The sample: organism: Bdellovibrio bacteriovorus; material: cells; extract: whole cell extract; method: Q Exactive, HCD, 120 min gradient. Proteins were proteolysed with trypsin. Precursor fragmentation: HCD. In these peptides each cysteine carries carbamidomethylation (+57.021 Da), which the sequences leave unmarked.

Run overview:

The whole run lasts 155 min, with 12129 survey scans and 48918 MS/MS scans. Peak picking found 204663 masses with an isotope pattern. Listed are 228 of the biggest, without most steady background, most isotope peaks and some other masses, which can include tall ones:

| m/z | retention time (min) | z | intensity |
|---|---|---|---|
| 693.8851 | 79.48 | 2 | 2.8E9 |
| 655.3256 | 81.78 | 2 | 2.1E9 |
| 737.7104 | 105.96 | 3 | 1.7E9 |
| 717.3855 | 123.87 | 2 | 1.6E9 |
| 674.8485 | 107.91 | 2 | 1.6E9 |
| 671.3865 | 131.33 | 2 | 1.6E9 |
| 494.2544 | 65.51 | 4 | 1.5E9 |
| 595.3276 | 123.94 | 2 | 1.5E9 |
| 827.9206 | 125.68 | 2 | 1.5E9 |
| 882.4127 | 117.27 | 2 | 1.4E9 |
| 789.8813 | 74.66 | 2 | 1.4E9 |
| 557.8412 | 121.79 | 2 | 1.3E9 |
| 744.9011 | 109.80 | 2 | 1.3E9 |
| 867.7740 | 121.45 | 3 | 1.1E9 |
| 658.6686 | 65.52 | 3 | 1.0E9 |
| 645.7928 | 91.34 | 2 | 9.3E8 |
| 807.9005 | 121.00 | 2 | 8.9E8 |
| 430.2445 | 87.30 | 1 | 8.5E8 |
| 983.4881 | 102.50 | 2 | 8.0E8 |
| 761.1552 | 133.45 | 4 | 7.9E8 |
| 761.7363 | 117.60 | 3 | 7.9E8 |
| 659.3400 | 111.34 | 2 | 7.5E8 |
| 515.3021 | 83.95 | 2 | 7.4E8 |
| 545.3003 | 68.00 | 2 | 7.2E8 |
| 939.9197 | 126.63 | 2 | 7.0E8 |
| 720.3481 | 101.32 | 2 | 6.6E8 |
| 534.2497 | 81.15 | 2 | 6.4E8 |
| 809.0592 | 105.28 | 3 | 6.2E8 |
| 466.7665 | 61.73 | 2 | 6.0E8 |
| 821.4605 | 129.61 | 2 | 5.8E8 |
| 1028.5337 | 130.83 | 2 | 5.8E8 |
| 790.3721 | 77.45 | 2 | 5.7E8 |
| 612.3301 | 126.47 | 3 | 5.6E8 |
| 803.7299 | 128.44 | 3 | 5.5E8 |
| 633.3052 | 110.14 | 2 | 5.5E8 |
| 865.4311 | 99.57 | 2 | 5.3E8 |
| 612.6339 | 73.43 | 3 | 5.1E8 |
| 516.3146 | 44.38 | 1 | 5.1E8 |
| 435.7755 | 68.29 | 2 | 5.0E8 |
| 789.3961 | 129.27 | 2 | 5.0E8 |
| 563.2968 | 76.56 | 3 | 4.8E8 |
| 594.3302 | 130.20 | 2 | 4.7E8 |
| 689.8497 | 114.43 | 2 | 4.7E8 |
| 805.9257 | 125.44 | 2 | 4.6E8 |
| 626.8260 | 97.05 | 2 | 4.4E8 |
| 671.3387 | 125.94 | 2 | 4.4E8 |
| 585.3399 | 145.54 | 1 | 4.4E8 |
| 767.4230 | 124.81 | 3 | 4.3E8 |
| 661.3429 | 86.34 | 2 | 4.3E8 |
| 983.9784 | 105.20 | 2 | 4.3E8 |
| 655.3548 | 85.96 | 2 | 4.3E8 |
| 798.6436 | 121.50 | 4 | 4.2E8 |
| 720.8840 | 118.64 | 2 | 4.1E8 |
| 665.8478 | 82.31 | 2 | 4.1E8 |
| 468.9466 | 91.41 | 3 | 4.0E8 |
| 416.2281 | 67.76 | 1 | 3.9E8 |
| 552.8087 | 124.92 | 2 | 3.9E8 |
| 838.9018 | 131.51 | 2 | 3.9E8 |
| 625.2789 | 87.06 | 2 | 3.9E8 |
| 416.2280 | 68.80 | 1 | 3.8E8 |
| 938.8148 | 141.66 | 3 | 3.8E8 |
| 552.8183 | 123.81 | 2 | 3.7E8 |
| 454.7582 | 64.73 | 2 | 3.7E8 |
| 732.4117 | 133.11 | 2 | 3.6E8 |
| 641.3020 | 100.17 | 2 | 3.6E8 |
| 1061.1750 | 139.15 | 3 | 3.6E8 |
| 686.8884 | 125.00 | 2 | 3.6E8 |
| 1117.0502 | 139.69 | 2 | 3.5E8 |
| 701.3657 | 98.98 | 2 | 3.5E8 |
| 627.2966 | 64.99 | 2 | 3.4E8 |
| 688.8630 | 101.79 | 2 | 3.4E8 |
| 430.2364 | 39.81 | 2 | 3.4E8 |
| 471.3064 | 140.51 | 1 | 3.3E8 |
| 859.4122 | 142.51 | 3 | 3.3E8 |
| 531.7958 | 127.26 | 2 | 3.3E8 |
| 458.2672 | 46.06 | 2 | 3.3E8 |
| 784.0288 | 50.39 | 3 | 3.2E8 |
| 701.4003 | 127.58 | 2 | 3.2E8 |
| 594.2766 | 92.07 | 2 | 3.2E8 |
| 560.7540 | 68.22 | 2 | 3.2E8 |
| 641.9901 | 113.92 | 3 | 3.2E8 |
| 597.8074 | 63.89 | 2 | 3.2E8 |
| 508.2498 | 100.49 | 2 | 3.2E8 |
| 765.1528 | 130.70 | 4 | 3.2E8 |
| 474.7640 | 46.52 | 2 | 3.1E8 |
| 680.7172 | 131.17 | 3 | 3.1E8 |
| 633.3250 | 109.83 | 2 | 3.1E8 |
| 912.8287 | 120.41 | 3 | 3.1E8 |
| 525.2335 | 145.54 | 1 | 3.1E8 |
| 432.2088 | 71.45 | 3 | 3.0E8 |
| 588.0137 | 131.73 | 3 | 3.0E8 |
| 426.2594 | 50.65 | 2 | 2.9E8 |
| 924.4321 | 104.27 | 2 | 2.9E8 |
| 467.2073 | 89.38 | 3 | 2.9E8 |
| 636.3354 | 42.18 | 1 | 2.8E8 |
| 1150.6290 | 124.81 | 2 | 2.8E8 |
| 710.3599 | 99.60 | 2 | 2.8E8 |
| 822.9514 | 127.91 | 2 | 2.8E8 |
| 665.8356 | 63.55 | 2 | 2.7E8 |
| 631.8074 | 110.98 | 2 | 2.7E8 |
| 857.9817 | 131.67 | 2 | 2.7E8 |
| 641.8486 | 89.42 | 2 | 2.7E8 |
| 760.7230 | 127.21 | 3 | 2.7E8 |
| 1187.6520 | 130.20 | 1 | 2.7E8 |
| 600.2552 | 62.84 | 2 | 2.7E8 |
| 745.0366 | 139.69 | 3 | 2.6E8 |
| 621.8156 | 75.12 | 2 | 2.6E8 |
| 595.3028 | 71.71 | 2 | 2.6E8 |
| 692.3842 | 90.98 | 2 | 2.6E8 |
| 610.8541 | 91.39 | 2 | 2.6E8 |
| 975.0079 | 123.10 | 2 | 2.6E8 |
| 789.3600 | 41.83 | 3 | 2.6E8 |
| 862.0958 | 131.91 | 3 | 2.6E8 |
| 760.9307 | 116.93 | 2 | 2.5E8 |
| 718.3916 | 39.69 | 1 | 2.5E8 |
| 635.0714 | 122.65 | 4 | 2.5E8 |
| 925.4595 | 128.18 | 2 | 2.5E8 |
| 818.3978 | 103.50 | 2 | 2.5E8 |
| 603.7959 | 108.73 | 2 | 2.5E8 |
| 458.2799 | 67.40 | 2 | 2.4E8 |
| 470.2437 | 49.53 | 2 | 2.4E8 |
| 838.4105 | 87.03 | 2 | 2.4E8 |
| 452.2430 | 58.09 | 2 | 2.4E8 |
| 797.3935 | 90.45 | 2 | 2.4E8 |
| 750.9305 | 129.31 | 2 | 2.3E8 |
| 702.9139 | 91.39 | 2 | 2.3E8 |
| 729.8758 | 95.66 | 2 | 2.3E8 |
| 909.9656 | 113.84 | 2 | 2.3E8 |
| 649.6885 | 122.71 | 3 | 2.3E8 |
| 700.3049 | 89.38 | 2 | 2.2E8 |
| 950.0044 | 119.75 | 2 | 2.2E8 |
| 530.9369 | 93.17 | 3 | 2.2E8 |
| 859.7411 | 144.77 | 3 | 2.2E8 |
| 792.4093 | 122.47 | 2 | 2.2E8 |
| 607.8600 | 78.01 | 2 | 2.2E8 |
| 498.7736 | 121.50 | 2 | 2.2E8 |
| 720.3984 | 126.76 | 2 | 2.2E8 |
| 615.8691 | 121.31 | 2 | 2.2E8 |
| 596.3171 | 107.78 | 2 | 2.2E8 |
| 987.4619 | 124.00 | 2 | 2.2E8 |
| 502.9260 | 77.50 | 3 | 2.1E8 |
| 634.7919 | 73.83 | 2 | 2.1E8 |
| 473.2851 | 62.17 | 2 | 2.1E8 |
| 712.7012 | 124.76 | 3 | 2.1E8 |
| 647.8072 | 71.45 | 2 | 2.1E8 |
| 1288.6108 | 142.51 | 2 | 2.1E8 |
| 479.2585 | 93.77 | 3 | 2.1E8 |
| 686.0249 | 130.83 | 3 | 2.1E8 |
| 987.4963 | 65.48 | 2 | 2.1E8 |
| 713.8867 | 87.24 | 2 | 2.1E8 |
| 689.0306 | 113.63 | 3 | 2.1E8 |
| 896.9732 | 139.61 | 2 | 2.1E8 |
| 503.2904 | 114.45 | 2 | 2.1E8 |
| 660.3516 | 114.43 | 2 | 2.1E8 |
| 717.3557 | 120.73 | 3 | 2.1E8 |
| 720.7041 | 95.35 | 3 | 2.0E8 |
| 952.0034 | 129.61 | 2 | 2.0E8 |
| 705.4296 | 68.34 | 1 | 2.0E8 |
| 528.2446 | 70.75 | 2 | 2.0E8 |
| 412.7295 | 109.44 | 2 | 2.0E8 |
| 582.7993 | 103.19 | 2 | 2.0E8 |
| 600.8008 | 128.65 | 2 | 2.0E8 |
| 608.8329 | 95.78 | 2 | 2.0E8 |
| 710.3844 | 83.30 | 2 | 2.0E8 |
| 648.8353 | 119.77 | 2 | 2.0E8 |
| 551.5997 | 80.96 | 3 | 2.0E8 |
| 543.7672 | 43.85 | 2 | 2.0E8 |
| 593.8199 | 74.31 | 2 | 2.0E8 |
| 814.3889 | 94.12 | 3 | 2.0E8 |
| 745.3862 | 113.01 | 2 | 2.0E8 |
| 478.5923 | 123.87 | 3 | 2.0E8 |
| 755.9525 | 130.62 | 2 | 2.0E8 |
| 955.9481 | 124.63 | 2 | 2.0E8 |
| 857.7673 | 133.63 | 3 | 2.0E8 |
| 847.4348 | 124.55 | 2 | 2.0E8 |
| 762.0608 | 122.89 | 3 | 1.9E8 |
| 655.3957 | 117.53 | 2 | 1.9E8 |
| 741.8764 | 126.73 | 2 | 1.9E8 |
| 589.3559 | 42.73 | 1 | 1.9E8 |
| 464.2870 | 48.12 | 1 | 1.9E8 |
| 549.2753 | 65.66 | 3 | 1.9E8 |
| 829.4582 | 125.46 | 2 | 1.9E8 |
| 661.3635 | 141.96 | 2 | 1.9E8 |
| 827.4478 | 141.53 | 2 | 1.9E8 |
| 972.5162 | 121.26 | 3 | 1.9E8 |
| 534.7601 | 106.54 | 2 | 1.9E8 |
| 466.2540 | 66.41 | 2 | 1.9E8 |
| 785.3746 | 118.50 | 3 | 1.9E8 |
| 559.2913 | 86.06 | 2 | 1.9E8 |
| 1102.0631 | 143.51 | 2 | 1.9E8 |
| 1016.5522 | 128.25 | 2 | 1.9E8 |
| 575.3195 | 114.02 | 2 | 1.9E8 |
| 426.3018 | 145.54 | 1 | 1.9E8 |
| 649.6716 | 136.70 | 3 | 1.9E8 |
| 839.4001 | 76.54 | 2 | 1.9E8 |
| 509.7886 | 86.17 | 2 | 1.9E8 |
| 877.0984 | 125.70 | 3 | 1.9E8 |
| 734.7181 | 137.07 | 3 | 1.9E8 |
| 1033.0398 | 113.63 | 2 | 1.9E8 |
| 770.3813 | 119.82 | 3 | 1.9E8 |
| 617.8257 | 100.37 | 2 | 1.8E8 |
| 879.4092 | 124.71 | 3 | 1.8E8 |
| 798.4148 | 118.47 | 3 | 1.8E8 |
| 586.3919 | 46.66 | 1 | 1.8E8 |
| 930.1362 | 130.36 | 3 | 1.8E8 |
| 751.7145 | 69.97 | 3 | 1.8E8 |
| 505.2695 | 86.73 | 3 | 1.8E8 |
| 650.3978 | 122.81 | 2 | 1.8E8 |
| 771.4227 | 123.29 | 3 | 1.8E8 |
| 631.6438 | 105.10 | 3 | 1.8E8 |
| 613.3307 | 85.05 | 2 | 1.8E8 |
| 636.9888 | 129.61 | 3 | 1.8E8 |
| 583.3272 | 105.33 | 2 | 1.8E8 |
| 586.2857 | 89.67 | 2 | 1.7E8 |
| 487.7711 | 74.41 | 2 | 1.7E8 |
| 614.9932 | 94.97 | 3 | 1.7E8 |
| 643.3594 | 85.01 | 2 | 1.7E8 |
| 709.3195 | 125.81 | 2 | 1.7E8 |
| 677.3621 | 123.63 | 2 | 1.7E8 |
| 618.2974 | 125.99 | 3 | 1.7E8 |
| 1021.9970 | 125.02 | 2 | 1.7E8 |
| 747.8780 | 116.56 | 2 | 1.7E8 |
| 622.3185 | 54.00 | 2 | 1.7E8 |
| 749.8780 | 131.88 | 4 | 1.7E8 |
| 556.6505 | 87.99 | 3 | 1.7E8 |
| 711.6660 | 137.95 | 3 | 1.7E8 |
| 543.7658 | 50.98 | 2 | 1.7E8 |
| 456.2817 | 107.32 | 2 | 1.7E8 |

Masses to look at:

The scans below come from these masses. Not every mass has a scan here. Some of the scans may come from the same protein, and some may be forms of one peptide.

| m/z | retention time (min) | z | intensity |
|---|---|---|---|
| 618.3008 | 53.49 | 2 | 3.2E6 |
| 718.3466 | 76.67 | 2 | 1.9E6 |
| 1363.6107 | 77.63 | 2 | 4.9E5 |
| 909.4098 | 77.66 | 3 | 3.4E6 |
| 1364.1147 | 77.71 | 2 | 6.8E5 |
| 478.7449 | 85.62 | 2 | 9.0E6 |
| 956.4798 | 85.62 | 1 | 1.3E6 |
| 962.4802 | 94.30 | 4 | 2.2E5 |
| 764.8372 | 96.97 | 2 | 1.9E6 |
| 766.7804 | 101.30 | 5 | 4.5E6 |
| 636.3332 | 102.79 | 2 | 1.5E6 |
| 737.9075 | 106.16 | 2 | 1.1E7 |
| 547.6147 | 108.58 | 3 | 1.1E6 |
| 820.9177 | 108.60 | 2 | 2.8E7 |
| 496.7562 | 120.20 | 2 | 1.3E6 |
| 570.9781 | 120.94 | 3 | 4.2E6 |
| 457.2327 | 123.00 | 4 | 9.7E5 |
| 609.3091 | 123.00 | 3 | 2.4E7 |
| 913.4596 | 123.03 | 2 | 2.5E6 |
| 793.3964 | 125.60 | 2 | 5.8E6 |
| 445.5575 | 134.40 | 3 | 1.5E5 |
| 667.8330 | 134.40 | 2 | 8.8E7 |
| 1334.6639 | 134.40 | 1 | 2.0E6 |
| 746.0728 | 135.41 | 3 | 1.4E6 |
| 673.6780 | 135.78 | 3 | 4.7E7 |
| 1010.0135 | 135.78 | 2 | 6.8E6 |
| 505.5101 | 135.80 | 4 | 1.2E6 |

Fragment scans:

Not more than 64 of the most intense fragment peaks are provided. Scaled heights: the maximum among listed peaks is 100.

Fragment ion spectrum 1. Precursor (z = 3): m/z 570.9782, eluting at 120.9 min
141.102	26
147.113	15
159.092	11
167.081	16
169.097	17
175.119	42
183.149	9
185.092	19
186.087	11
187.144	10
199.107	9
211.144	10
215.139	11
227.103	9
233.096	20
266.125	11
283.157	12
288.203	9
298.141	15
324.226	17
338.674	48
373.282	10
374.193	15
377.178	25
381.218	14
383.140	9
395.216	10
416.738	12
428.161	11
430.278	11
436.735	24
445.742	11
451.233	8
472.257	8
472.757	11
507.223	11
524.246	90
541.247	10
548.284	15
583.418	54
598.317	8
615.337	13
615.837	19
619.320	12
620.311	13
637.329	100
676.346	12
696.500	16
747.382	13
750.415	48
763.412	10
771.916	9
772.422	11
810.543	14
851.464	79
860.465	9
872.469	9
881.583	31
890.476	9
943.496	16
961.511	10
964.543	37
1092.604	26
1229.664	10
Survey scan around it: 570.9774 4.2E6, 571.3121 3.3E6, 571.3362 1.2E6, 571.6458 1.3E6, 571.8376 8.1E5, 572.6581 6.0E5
Peak identities:
141.102 → a2+
169.097 → b2+
175.119 → y1+
187.144 → int(IT-CO)
199.107 → int(PE-CO)
215.139 → int(IT)
227.103 → int(PE)
266.125 → int(HQ)
298.141 → b3+
374.193 → b7++
377.178 → y3+
451.233 → int(EALH)
472.257 → b9-H2O++
507.223 → y4-NH3+
524.246 → y4+
548.284 → int(PEALH)
615.337 → y10++
615.837 → y10++ isotope
619.320 → b6+
637.329 → y5+
676.346 → int(PEALHQ)
747.382 → b7+
750.415 → y6+
763.412 → y13-NH3++
771.916 → y13++
772.422 → y13++ isotope
851.464 → y7+
860.465 → b8+
943.496 → b9-H2O+
961.511 → b9+
964.543 → y8+
1092.604 → y9+
1229.664 → y10+
Likeliest peptide: APEALHQITILFSDR, 0.99

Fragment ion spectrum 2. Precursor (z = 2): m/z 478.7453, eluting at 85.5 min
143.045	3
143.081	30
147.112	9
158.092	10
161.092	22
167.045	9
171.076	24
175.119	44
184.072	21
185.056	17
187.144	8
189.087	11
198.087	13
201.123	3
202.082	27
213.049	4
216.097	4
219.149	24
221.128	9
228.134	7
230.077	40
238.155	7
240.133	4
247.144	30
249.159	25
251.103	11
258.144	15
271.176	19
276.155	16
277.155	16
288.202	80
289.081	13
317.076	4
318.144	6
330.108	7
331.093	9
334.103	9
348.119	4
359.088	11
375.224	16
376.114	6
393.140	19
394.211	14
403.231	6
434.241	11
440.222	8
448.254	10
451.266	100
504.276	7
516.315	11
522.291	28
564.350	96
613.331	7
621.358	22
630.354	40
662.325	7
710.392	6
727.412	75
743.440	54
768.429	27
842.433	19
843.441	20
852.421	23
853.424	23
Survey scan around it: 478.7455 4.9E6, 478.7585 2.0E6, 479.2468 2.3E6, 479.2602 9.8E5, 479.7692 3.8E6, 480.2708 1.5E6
Peak identities:
158.092 → y1-NH3+
175.119 → y1+
202.082 → a2+
213.049 → b2-NH3+
230.077 → b2+
249.159 → int(YL-CO)
271.176 → y2-NH3+
277.155 → int(YL)
288.202 → y2+
376.114 → b3-NH3+
393.140 → b3+
434.241 → y3-NH3+
451.266 → y3+
564.350 → y4+
710.392 → y5-NH3+
727.412 → y5+
842.433 → y6+
843.441 → y6+ isotope
Likeliest peptide: NDYLYLR, 0.99
Likely also present: STFVFVEK/2 at m/z 478.76, with y1+ 147.112, b2+ 189.087, y2+ 276.155, y3+ 375.224, y4+ 522.291, y5+ 621.358, y6+ 768.429

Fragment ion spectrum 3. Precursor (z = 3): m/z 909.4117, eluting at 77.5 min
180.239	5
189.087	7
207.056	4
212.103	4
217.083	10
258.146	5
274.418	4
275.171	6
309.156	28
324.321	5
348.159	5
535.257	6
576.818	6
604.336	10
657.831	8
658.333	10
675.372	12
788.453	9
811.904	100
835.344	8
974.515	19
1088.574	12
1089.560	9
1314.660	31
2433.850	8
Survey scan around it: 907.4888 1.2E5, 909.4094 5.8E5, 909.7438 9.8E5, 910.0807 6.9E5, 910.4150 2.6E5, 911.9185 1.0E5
Peak identities:
189.087 → a2+
212.103 → int(NP)
217.083 → b2+
258.146 → y2-NH3+
275.171 → y2+
309.156 → int(NPP)
604.336 → y5+
657.831 → y12++
658.333 → y6-NH3+
675.372 → y6+
788.453 → y7+
811.904 → y15++
974.515 → y9+
1088.574 → y10+
1314.660 → y12+
Likeliest peptide: SEENNSQNSNPPNPENGEIASEIQK, 0.90

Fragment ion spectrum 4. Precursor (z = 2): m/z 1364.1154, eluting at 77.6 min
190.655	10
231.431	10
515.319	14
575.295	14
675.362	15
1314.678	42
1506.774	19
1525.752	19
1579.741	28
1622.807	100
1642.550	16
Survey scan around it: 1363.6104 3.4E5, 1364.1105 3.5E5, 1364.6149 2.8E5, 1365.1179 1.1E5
Peak identities:
675.362 → y6+
1314.678 → y12+
1525.752 → y14+
1622.807 → y15+
Likeliest peptide: SEENNSQNSNPPNPENGEIASEIQK isolated at M+1, 0.60; or something else, 0.40

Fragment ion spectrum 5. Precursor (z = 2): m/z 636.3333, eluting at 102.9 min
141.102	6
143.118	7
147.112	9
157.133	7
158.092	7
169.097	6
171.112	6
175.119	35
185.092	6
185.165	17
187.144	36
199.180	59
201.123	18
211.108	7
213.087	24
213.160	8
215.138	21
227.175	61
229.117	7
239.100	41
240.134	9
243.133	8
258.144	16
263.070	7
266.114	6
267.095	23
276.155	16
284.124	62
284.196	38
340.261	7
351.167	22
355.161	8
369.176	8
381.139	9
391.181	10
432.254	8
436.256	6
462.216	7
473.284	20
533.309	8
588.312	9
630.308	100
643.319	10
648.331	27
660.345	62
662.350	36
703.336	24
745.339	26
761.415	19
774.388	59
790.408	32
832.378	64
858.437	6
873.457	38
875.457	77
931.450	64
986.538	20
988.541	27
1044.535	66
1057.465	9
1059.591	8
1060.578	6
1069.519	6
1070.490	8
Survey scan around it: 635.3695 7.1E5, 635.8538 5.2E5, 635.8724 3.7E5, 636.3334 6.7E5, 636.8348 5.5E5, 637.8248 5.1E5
Peak identities:
158.092 → y1-NH3+
175.119 → y1+
185.092 → a2+
213.087 → b2+
240.134 → int(LSG-H2O)
258.144 → int(LSG)
266.114 → b3-H2O+
284.124 → b3+
648.331 → y6+
761.415 → y7+
858.437 → y8-NH3+
875.457 → y8+
988.541 → y9+
Likeliest peptide: DPALNLSGTLDR, 0.99
Likely also present: LLLVEDDQGLR/2 at m/z 635.85, with b2+ 227.175, b3+ 340.261, y4+ 473.284, y5+ 588.312, y6+ 703.336, y7+ 832.378, y8+ 931.450, y9+ 1044.535

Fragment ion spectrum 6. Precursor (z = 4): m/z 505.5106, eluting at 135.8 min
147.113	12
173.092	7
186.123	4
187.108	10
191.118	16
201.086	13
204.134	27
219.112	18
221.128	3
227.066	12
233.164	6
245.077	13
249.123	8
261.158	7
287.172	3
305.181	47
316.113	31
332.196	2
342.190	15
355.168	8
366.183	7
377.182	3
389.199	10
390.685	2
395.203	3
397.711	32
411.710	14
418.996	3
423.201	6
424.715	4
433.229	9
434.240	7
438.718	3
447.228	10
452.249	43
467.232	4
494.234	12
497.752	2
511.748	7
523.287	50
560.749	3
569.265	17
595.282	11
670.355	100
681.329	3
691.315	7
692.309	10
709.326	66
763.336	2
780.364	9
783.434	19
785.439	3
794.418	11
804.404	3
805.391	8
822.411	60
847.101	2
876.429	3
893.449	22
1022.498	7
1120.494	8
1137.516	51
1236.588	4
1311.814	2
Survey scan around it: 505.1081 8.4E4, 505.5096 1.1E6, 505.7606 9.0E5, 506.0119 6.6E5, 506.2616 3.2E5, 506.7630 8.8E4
Peak identities:
147.113 → y1+
173.092 → int(AT)
186.123 → y2-H2O+
187.108 → y2-NH3+
191.118 → int(FA-CO)
201.086 → int(AE)
204.134 → y2+
219.112 → int(FA)
221.128 → int(FT-CO)
227.066 → int(ED-H2O)
233.164 → int(IF-CO)
245.077 → int(ED)
249.123 → int(FT)
261.158 → int(IF)
287.172 → y3-H2O+
305.181 → y3+
316.113 → int(AED)
332.196 → int(IFA)
355.168 → b7++
366.183 → int(FAF)
377.182 → int(AFTG)
395.203 → a4+
411.710 → b8++
423.201 → b4+
434.240 → y4-H2O+
438.718 → b9-NH3++
447.228 → b9++
452.249 → y4+
467.232 → int(FAFT)
494.234 → b5+
511.748 → b10++
523.287 → y5+
560.749 → b11-NH3++
569.265 → b11++
595.282 → b6+
670.355 → y6+
681.329 → a7+
691.315 → b7-H2O+
709.326 → b7+
783.434 → y7+
794.418 → a8+
804.404 → b8-H2O+
805.391 → b8-NH3+
822.411 → b8+
876.429 → b9-NH3+
893.449 → b9+
1022.498 → b10+
1120.494 → b11-NH3+
1137.516 → b11+
1236.588 → b12+
Likeliest peptide: LGDHATNIAEDVIFAFTGK, 0.99

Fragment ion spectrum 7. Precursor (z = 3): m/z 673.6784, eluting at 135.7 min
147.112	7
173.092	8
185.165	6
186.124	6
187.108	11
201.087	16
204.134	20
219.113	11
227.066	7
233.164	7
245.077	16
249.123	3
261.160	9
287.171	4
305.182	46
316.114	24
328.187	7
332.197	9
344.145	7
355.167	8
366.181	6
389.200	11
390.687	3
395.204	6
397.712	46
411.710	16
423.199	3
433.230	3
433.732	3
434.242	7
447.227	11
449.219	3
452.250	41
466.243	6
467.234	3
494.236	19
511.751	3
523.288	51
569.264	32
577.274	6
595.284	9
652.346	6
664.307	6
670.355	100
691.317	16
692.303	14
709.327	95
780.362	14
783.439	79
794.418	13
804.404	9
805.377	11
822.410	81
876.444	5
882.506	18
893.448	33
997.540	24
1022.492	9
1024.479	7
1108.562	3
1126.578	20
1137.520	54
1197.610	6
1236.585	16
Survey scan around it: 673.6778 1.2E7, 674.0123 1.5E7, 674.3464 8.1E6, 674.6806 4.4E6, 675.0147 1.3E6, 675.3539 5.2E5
The same neutral mass as scan 6, at another charge and at about the same time. Recurring here: that scan's b12+, y1+, y2+, y3+, y4+, y5+, y6+ and y7+.
Peak identities:
147.112 → y1+
173.092 → int(AT)
186.124 → y2-H2O+
187.108 → y2-NH3+
201.087 → int(AE)
204.134 → y2+
219.113 → int(FA)
227.066 → int(ED-H2O)
233.164 → int(IF-CO)
245.077 → int(ED)
249.123 → int(FT)
261.160 → int(IF)
287.171 → y3-H2O+
305.182 → y3+
316.114 → int(AED)
328.187 → int(DVI)
332.197 → int(IFA)
344.145 → int(EDV)
355.167 → b7++
366.181 → int(FAF)
395.204 → a4+
411.710 → b8++
423.199 → b4+
434.242 → y4-H2O+
447.227 → b9++
452.250 → y4+
466.243 → a5+
494.236 → b5+
511.751 → b10++
523.288 → y5+
569.264 → b11++
577.274 → b6-H2O+
595.284 → b6+
652.346 → y6-H2O+
670.355 → y6+
691.317 → b7-H2O+
692.303 → b7-NH3+
709.327 → b7+
783.439 → y7+
794.418 → a8+
804.404 → b8-H2O+
805.377 → b8-NH3+
822.410 → b8+
882.506 → y8+
893.448 → b9+
997.540 → y9+
1022.492 → b10+
1108.562 → y10-H2O+
1126.578 → y10+
1137.520 → b11+
1197.610 → y11+
1236.585 → b12+
Likeliest peptide: LGDHATNIAEDVIFAFTGK, 0.99

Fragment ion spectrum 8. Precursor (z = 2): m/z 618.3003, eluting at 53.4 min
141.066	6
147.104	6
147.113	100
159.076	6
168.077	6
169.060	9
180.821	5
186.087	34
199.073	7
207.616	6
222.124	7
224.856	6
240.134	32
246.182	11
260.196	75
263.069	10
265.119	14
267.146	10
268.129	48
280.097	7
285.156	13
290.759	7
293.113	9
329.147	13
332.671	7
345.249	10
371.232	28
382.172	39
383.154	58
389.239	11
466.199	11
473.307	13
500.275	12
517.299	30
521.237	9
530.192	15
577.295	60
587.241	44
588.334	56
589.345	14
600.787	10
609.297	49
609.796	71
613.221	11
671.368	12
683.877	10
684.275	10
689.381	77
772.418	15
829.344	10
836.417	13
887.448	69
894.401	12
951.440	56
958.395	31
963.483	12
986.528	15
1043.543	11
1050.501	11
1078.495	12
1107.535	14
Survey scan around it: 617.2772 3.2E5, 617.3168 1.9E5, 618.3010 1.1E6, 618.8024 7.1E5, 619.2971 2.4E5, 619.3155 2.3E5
Peak identities:
147.113 → y1+
168.077 → b2-H2O+
169.060 → b2-NH3+
186.087 → b2+
260.196 → y2+
263.069 → int(DM(+15.99))
267.146 → b3-H2O+
268.129 → b3-NH3+
285.156 → b3+
329.147 → int(AQE)
371.232 → y3-H2O+
382.172 → b4-H2O+
383.154 → b4-NH3+
389.239 → y3+
500.275 → y4-NH3+
517.299 → y4+
530.192 → b5-NH3+
588.334 → y5+
609.297 → parent-H2O++
609.796 → parent-H2O++ isotope
671.368 → y6-H2O+
689.381 → y6+
772.418 → y7-CH4SO+
829.344 → b8-H2O+
836.417 → y7+
887.448 → y8-CH4SO+
951.440 → y8+
958.395 → b9-H2O+
1107.535 → y10+
Likeliest peptide: QGVDM(+15.99)TAQELK, 0.99

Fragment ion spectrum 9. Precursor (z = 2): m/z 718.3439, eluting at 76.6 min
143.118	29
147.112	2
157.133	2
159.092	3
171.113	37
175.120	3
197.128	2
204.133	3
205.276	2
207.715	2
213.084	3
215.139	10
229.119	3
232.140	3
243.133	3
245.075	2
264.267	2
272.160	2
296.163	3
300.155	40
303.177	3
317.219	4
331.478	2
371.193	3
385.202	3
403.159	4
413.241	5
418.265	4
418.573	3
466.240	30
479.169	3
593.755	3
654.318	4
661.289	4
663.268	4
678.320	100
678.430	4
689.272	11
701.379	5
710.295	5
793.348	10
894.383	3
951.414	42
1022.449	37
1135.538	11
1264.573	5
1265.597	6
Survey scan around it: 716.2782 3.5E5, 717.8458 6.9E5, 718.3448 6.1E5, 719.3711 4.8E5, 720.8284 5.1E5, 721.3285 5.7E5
Peak identities:
143.118 → a2+
171.113 → b2+
175.120 → y1+
215.139 → int(EL-CO)
229.119 → int(VE)
232.140 → y2+
243.133 → int(EL)
272.160 → a3+
300.155 → b3+
303.177 → y3+
371.193 → int(ELAG)
413.241 → b4+
466.240 → y4+
661.289 → y6-NH3+
678.320 → y6+
793.348 → y7+
951.414 → y9+
1022.449 → y10+
1135.538 → y11+
1264.573 → y12+
Likeliest peptide: AVELAGTDPDYAGR isolated at M+1, 0.90

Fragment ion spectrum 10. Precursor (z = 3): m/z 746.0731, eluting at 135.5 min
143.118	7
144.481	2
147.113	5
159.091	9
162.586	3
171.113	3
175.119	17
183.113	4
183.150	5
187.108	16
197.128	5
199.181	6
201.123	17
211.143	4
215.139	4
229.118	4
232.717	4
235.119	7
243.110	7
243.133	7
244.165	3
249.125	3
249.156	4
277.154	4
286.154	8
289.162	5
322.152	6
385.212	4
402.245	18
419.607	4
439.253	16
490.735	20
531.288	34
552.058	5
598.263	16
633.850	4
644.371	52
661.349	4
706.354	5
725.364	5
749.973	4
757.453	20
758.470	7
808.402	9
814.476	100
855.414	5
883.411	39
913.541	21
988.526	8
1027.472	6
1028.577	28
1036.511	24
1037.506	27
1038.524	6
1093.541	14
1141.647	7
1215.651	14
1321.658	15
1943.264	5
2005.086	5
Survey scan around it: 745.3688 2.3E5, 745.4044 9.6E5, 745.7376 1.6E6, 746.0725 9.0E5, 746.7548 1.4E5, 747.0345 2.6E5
Peak identities:
143.118 → int(GI-CO)
159.091 → immonium W
171.113 → int(GI)
175.119 → y1+
183.150 → int(PL-CO)
201.123 → int(LD-CO)
211.143 → int(PL)
215.139 → int(LE-CO)
229.118 → int(LD)
235.119 → int(PH)
243.133 → int(LE)
286.154 → b2+
289.162 → y2+
322.152 → int(PHS)
402.245 → y3+
439.253 → int(PLLD)
490.735 → b8++
531.288 → y4+
598.263 → int(PHSEF)
644.371 → y5+
757.453 → y6+
814.476 → y7+
855.414 → a7+
883.411 → b7+
913.541 → y8+
1028.577 → y9+
1093.541 → b9+
1141.647 → y10+
1321.658 → b11+
Likeliest peptide: VWPHSEFPLLDVGILELNR isolated at M+2, 0.99

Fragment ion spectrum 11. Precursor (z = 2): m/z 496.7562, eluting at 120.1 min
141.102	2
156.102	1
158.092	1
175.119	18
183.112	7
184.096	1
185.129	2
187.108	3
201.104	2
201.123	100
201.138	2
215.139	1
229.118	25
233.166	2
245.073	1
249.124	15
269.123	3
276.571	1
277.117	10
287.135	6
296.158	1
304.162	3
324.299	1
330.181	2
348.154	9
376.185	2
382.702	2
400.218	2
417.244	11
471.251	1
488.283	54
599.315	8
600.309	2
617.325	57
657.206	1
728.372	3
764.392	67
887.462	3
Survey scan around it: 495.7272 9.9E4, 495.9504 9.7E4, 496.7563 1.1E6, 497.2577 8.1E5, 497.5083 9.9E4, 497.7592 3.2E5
Peak identities:
158.092 → y1-NH3+
175.119 → y1+
185.129 → int(AI)
201.123 → a2+
229.118 → b2+
249.124 → int(FE-CO)
277.117 → int(FE)
287.135 → y2-NH3+
304.162 → y2+
348.154 → int(FEA)
376.185 → b3+
382.702 → y6++
400.218 → y3-NH3+
417.244 → y3+
471.251 → y4-NH3+
488.283 → y4+
599.315 → y5-H2O+
617.325 → y5+
764.392 → y6+
Likeliest peptide: DLFEAIER, 0.99

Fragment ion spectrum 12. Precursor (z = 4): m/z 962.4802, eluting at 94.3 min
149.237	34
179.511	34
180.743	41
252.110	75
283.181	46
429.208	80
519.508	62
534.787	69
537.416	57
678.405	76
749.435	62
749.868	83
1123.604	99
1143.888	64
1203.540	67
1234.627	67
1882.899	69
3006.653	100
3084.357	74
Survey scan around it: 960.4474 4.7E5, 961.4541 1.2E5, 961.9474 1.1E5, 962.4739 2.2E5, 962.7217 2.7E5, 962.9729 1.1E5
Peak identities:
252.110 → b2+
534.787 → b10++
678.405 → y6+
749.435 → y7+
749.868 → b14++
Likeliest peptide: HNVIEIPAHGAPFDPSVHEALSSEATDQM(+15.99)APGHIVR isolated at M+1, 0.55; or something else, 0.45

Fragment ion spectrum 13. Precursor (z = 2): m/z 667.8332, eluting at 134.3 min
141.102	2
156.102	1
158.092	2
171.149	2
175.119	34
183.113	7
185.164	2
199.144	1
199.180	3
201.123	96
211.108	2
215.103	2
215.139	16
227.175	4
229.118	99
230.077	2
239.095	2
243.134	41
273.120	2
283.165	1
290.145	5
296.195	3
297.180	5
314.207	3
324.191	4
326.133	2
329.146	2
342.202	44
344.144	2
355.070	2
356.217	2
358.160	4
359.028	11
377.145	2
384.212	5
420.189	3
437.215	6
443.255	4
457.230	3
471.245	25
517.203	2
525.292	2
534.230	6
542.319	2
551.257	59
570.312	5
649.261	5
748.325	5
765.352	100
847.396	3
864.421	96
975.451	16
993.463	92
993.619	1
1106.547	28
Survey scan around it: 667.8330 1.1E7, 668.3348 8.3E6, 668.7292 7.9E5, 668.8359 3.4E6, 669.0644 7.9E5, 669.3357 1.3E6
Peak identities:
158.092 → y1-NH3+
171.149 → int(VV-CO)
175.119 → y1+
199.144 → int(VV)
199.180 → int(LL-CO)
201.123 → a2+
211.108 → b2-H2O+
215.103 → int(VD)
215.139 → int(LE-CO)
227.175 → int(LL)
229.118 → b2+
230.077 → int(DN)
243.134 → int(LE)
273.120 → y2-NH3+
290.145 → y2+
314.207 → a3+
324.191 → b3-H2O+
329.146 → int(VDN)
342.202 → b3+
356.217 → int(LLE)
377.145 → int(DNF)
420.189 → y3-NH3+
437.215 → y3+
471.245 → b4+
534.230 → y4-NH3+
542.319 → a5+
551.257 → y4+
570.312 → b5+
649.261 → y5-NH3+
748.325 → y6-NH3+
765.352 → y6+
847.396 → y7-NH3+
864.421 → y7+
975.451 → y8-H2O+
993.463 → y8+
1106.547 → y9+
Likeliest peptide: DLLEVVDNFDR, 0.99

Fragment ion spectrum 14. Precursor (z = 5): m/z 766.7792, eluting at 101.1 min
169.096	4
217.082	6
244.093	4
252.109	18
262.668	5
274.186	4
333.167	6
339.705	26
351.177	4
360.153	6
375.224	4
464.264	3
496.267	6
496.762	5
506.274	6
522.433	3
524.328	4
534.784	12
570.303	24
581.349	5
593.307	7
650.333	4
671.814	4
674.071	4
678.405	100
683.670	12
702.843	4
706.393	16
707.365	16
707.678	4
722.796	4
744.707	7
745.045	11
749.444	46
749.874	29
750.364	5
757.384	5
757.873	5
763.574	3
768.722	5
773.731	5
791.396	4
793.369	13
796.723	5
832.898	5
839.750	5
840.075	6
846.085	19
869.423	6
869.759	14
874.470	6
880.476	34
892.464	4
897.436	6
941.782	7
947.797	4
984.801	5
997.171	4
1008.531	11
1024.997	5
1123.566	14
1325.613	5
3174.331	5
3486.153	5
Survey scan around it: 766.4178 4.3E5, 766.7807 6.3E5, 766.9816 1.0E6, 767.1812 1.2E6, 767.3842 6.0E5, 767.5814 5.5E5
Peak identities:
169.096 → int(PA)
217.082 → int(SE)
244.093 → int(DQ)
252.109 → b2+
262.668 → y4++
274.186 → y2+
333.167 → b3-H2O+
339.705 → y6++
351.177 → b3+
360.153 → int(PFD)
375.224 → y7++
464.264 → b4+
496.267 → y9-NH3++
506.274 → b9++
524.328 → y4+
534.784 → b10++
570.303 → b11++
581.349 → y5+
593.307 → b5+
678.405 → y6+
683.670 → y19+++
706.393 → b6+
744.707 → b21+++
745.045 → b21+++ isotope
749.444 → y7+
749.874 → b14++
773.731 → b22+++
832.898 → b16-H2O++
869.423 → b25+++
869.759 → b25+++ isotope
874.470 → b8+
880.476 → y8+
1008.531 → y9+
1024.997 → y19++
1123.566 → y10+
Likeliest peptide: HNVIEIPAHGAPFDPSVHEALSSEATDQMAPGHIVR, 0.99

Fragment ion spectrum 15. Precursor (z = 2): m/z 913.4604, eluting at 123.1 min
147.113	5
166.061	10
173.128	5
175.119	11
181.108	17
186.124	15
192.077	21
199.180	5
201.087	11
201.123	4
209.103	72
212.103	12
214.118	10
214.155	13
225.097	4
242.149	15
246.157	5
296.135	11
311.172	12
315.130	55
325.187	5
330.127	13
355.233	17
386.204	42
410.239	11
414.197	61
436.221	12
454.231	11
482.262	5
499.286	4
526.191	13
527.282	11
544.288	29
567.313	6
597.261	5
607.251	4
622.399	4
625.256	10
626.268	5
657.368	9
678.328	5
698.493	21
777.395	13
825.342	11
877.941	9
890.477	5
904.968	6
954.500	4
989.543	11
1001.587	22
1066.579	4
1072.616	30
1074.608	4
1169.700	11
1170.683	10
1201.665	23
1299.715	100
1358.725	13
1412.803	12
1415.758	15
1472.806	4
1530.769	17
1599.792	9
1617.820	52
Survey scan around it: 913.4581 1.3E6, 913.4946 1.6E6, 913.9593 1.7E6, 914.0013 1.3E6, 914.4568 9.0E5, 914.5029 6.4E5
Peak identities:
175.119 → y1+
181.108 → a2+
209.103 → b2+
246.157 → y2+
296.135 → b3+
330.127 → int(DDV)
526.191 → b5+
597.261 → a6+
607.251 → b6-H2O+
625.256 → b6+
698.493 → y6+
825.342 → b8+
877.941 → y16++
1001.587 → y9+
1072.616 → y10+
1201.665 → y11+
1415.758 → y13+
1530.769 → y14+
1599.792 → y15-H2O+
1617.820 → y15+
Likeliest peptide: AHSDDVEAGMDLILIAR, 0.99
Likely also present: AENVIPNVVIVDSEISK/2 at m/z 913.50, with y1+ 147.113, b2+ 201.087, b3+ 315.130, b4+ 414.197, b5+ 527.282, y6+ 678.328, y7+ 777.395, y12+ 1299.715, y13+ 1412.803

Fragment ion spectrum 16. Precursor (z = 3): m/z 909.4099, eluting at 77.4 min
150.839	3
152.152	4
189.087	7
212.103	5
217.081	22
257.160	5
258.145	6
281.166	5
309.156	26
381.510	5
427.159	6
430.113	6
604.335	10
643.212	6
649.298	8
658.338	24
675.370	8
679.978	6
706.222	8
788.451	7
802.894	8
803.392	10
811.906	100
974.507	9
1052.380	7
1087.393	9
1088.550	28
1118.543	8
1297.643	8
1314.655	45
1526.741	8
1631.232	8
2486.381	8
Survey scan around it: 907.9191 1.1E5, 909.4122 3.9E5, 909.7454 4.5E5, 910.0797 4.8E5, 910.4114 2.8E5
The same precursor as scan 3 and at about the same time. Shared peaks include scan 3's b2+, y5+, y6+, y7+, y9+, y10+, y12+ and y15++.
Peak identities:
189.087 → a2+
212.103 → int(NP)
217.081 → b2+
257.160 → y2-H2O+
258.145 → y2-NH3+
309.156 → int(NPP)
604.335 → y5+
649.298 → int(PPNPEN)
658.338 → y6-NH3+
675.370 → y6+
788.451 → y7+
802.894 → y15-H2O++
803.392 → y15-NH3++
811.906 → y15++
974.507 → y9+
1087.393 → b10-NH3+
1088.550 → y10+
1297.643 → y12-NH3+
1314.655 → y12+
Likeliest peptide: SEENNSQNSNPPNPENGEIASEIQK, 0.90

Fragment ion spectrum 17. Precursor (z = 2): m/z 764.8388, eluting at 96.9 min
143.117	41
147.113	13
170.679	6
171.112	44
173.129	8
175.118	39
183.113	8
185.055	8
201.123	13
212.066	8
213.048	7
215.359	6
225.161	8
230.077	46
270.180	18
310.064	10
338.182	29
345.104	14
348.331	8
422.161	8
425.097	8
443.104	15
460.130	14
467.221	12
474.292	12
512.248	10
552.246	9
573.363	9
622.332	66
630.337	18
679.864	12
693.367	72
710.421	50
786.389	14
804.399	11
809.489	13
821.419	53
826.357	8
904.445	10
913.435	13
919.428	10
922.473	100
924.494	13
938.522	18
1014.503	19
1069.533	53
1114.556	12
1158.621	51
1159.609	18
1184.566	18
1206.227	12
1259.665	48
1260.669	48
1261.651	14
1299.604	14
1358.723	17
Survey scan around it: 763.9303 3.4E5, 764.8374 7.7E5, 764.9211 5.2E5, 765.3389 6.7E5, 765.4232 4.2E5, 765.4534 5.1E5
Peak identities:
175.118 → y1+
212.066 → b2-H2O+
213.048 → b2-NH3+
230.077 → b2+
338.182 → y2+
345.104 → b3+
443.104 → b4-NH3+
460.130 → b4+
622.332 → y5+
693.367 → y6+
804.399 → y7-NH3+
821.419 → y7+
922.473 → y8+
1069.533 → y9+
1184.566 → y10+
1299.604 → y11+
Likeliest peptide: DNDDFTQAGNLYR, 0.99
Likely also present: GIVTGYEVHVDLVK/2 at m/z 764.92, with y1+ 147.113, b2+ 171.112, b3+ 270.180, y4+ 474.292, y5+ 573.363, y6+ 710.421, y7+ 809.489, y10+ 1158.621, y11+ 1259.665, y12+ 1358.723

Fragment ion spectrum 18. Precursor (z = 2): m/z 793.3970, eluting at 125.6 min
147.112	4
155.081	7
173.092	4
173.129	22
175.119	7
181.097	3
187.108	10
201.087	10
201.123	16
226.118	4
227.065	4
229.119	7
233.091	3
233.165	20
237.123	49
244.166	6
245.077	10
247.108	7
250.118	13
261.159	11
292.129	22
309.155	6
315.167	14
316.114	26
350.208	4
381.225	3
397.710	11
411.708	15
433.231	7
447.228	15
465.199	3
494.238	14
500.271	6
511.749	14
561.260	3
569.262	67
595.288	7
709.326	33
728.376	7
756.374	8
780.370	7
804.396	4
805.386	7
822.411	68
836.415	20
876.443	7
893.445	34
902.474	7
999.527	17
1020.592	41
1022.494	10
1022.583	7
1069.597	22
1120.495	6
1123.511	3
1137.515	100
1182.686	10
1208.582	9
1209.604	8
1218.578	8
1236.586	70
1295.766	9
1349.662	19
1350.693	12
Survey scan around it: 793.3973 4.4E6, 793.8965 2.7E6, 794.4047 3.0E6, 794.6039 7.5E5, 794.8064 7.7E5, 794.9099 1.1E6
Compared with scan 6, this peptide measures about 433.23 Da lighter. Shared peaks include scan 6's b8++, b9+, b9++, b10+, b10++, b11+, b11++ and b12+. Moved by the same mass: that scan's y6+ to 237.123 (y2+ here), y7+ to 350.208 (y3+ here).
Peak identities:
155.081 → int(AT-H2O)
173.092 → int(AT)
201.087 → int(AE)
227.065 → int(ED-H2O)
233.165 → int(IF-CO)
237.123 → y2+
245.077 → int(ED)
261.159 → int(IF)
316.114 → int(AED)
350.208 → y3+
411.708 → b8++
447.228 → b9++
494.238 → b5+
511.749 → b10++
569.262 → b11++
595.288 → b6+
709.326 → b7+
804.396 → b8-H2O+
805.386 → b8-NH3+
822.411 → b8+
893.445 → b9+
1022.494 → b10+
1120.495 → b11-NH3+
1137.515 → b11+
1218.578 → b12-H2O+
1236.586 → b12+
1349.662 → b13+
Likeliest peptide: LGDHATNIAEDVIFA, 0.99

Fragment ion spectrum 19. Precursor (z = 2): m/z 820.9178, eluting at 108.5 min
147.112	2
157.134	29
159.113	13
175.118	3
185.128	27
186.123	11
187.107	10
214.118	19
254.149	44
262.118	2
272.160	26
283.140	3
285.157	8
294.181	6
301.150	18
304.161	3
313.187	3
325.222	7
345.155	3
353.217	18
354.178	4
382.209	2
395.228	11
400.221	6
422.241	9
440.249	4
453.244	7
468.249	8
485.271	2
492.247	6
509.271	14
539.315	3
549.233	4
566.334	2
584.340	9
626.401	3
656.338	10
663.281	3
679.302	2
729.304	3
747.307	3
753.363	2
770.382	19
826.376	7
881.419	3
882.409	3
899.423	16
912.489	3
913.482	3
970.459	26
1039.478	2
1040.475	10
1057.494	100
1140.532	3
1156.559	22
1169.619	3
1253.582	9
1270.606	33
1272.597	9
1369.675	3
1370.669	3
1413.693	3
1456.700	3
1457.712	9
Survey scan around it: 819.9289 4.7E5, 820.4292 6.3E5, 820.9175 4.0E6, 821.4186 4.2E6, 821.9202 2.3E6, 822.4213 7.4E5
Peak identities:
147.112 → y1+
157.134 → a2+
159.113 → int(SV-CO)
185.128 → b2+
186.123 → int(VN-CO)
187.107 → int(SV)
214.118 → int(VN)
254.149 → b3-H2O+
262.118 → int(NF)
272.160 → b3+
283.140 → int(SVN-H2O)
294.181 → y2+
301.150 → int(SVN)
313.187 → int(VNV)
353.217 → b4-H2O+
395.228 → y3+
400.221 → int(SVNV)
468.249 → b5-NH3+
485.271 → b5+
492.247 → y4-NH3+
509.271 → y4+
566.334 → b6-H2O+
584.340 → b6+
656.338 → y5+
770.382 → y6+
881.419 → y7-H2O+
899.423 → y7+
970.459 → y8+
1039.478 → y9-H2O+
1040.475 → y9-NH3+
1057.494 → y9+
1156.559 → y10+
1253.582 → y11-NH3+
1270.606 → y11+
1369.675 → y12+
1370.669 → y12+ isotope
1456.700 → y13+
Likeliest peptide: ALSVNVSAENFNTFK, 0.99

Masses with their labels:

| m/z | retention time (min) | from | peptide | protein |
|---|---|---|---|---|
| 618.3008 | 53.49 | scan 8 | QGVDM(+15.99)TAQELK | grpE |
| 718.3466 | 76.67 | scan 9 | AVELAGTDPDYAGR isolated at M+1 | catA |
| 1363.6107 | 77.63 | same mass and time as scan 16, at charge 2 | SEENNSQNSNPPNPENGEIASEIQK | grpE |
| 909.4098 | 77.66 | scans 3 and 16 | SEENNSQNSNPPNPENGEIASEIQK | grpE |
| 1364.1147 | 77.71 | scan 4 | SEENNSQNSNPPNPENGEIASEIQK isolated at M+1 (uncertain) | grpE, if the peptide is right |
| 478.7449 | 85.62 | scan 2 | NDYLYLR | grpE |
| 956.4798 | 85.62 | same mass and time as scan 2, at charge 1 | NDYLYLR | grpE |
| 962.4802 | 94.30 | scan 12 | HNVIEIPAHGAPFDPSVHEALSSEATDQM(+15.99)APGHIVR isolated at M+1 (uncertain) | grpE, if the peptide is right |
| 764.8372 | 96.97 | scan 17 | DNDDFTQAGNLYR | catA |
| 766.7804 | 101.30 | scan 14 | HNVIEIPAHGAPFDPSVHEALSSEATDQMAPGHIVR | grpE |
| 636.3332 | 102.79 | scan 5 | DPALNLSGTLDR | catA |
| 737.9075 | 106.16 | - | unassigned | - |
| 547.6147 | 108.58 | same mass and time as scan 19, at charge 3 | ALSVNVSAENFNTFK | grpE |
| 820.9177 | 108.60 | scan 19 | ALSVNVSAENFNTFK | grpE |
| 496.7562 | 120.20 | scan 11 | DLFEAIER | catA |
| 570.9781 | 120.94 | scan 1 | APEALHQITILFSDR | catA |
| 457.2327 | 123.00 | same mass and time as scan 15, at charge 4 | AHSDDVEAGMDLILIAR | phoU |
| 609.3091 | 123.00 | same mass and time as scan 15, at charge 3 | AHSDDVEAGMDLILIAR | phoU |
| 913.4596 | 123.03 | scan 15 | AHSDDVEAGMDLILIAR | phoU |
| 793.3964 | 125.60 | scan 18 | LGDHATNIAEDVIFA | phoU |
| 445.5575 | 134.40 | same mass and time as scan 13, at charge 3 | DLLEVVDNFDR | grpE |
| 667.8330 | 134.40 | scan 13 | DLLEVVDNFDR | grpE |
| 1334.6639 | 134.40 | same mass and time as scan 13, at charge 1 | DLLEVVDNFDR | grpE |
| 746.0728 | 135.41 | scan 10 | VWPHSEFPLLDVGILELNR isolated at M+2 | catA |
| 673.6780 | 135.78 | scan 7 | LGDHATNIAEDVIFAFTGK | phoU |
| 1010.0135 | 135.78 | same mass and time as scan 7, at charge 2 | LGDHATNIAEDVIFAFTGK | phoU |
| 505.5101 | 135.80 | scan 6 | LGDHATNIAEDVIFAFTGK | phoU |

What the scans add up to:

- Scans 1, 5, 9, 10, 11 and 17: 6 peptides of Catalase (catA, Q6MPQ0). These scans cover residues 167-181, 228-249, 280-298, 397-408 and 414-426 of its 477 residues.
- Scans 2, 3, 8, 13, 14, 16 and 19: 6 peptides of Protein GrpE (grpE, Q6MGQ3). These scans cover residues 2-26, 36-42, 70-106 and 112-147 of its 172 residues. Scans 4 and 12 may belong here too.
- Scans 6, 7, 15 and 18: 3 peptides of Phosphate-specific transport system accessory protein PhoU (phoU, Q6MP49). These scans cover residues 176-192 and 197-215 of its 224 residues.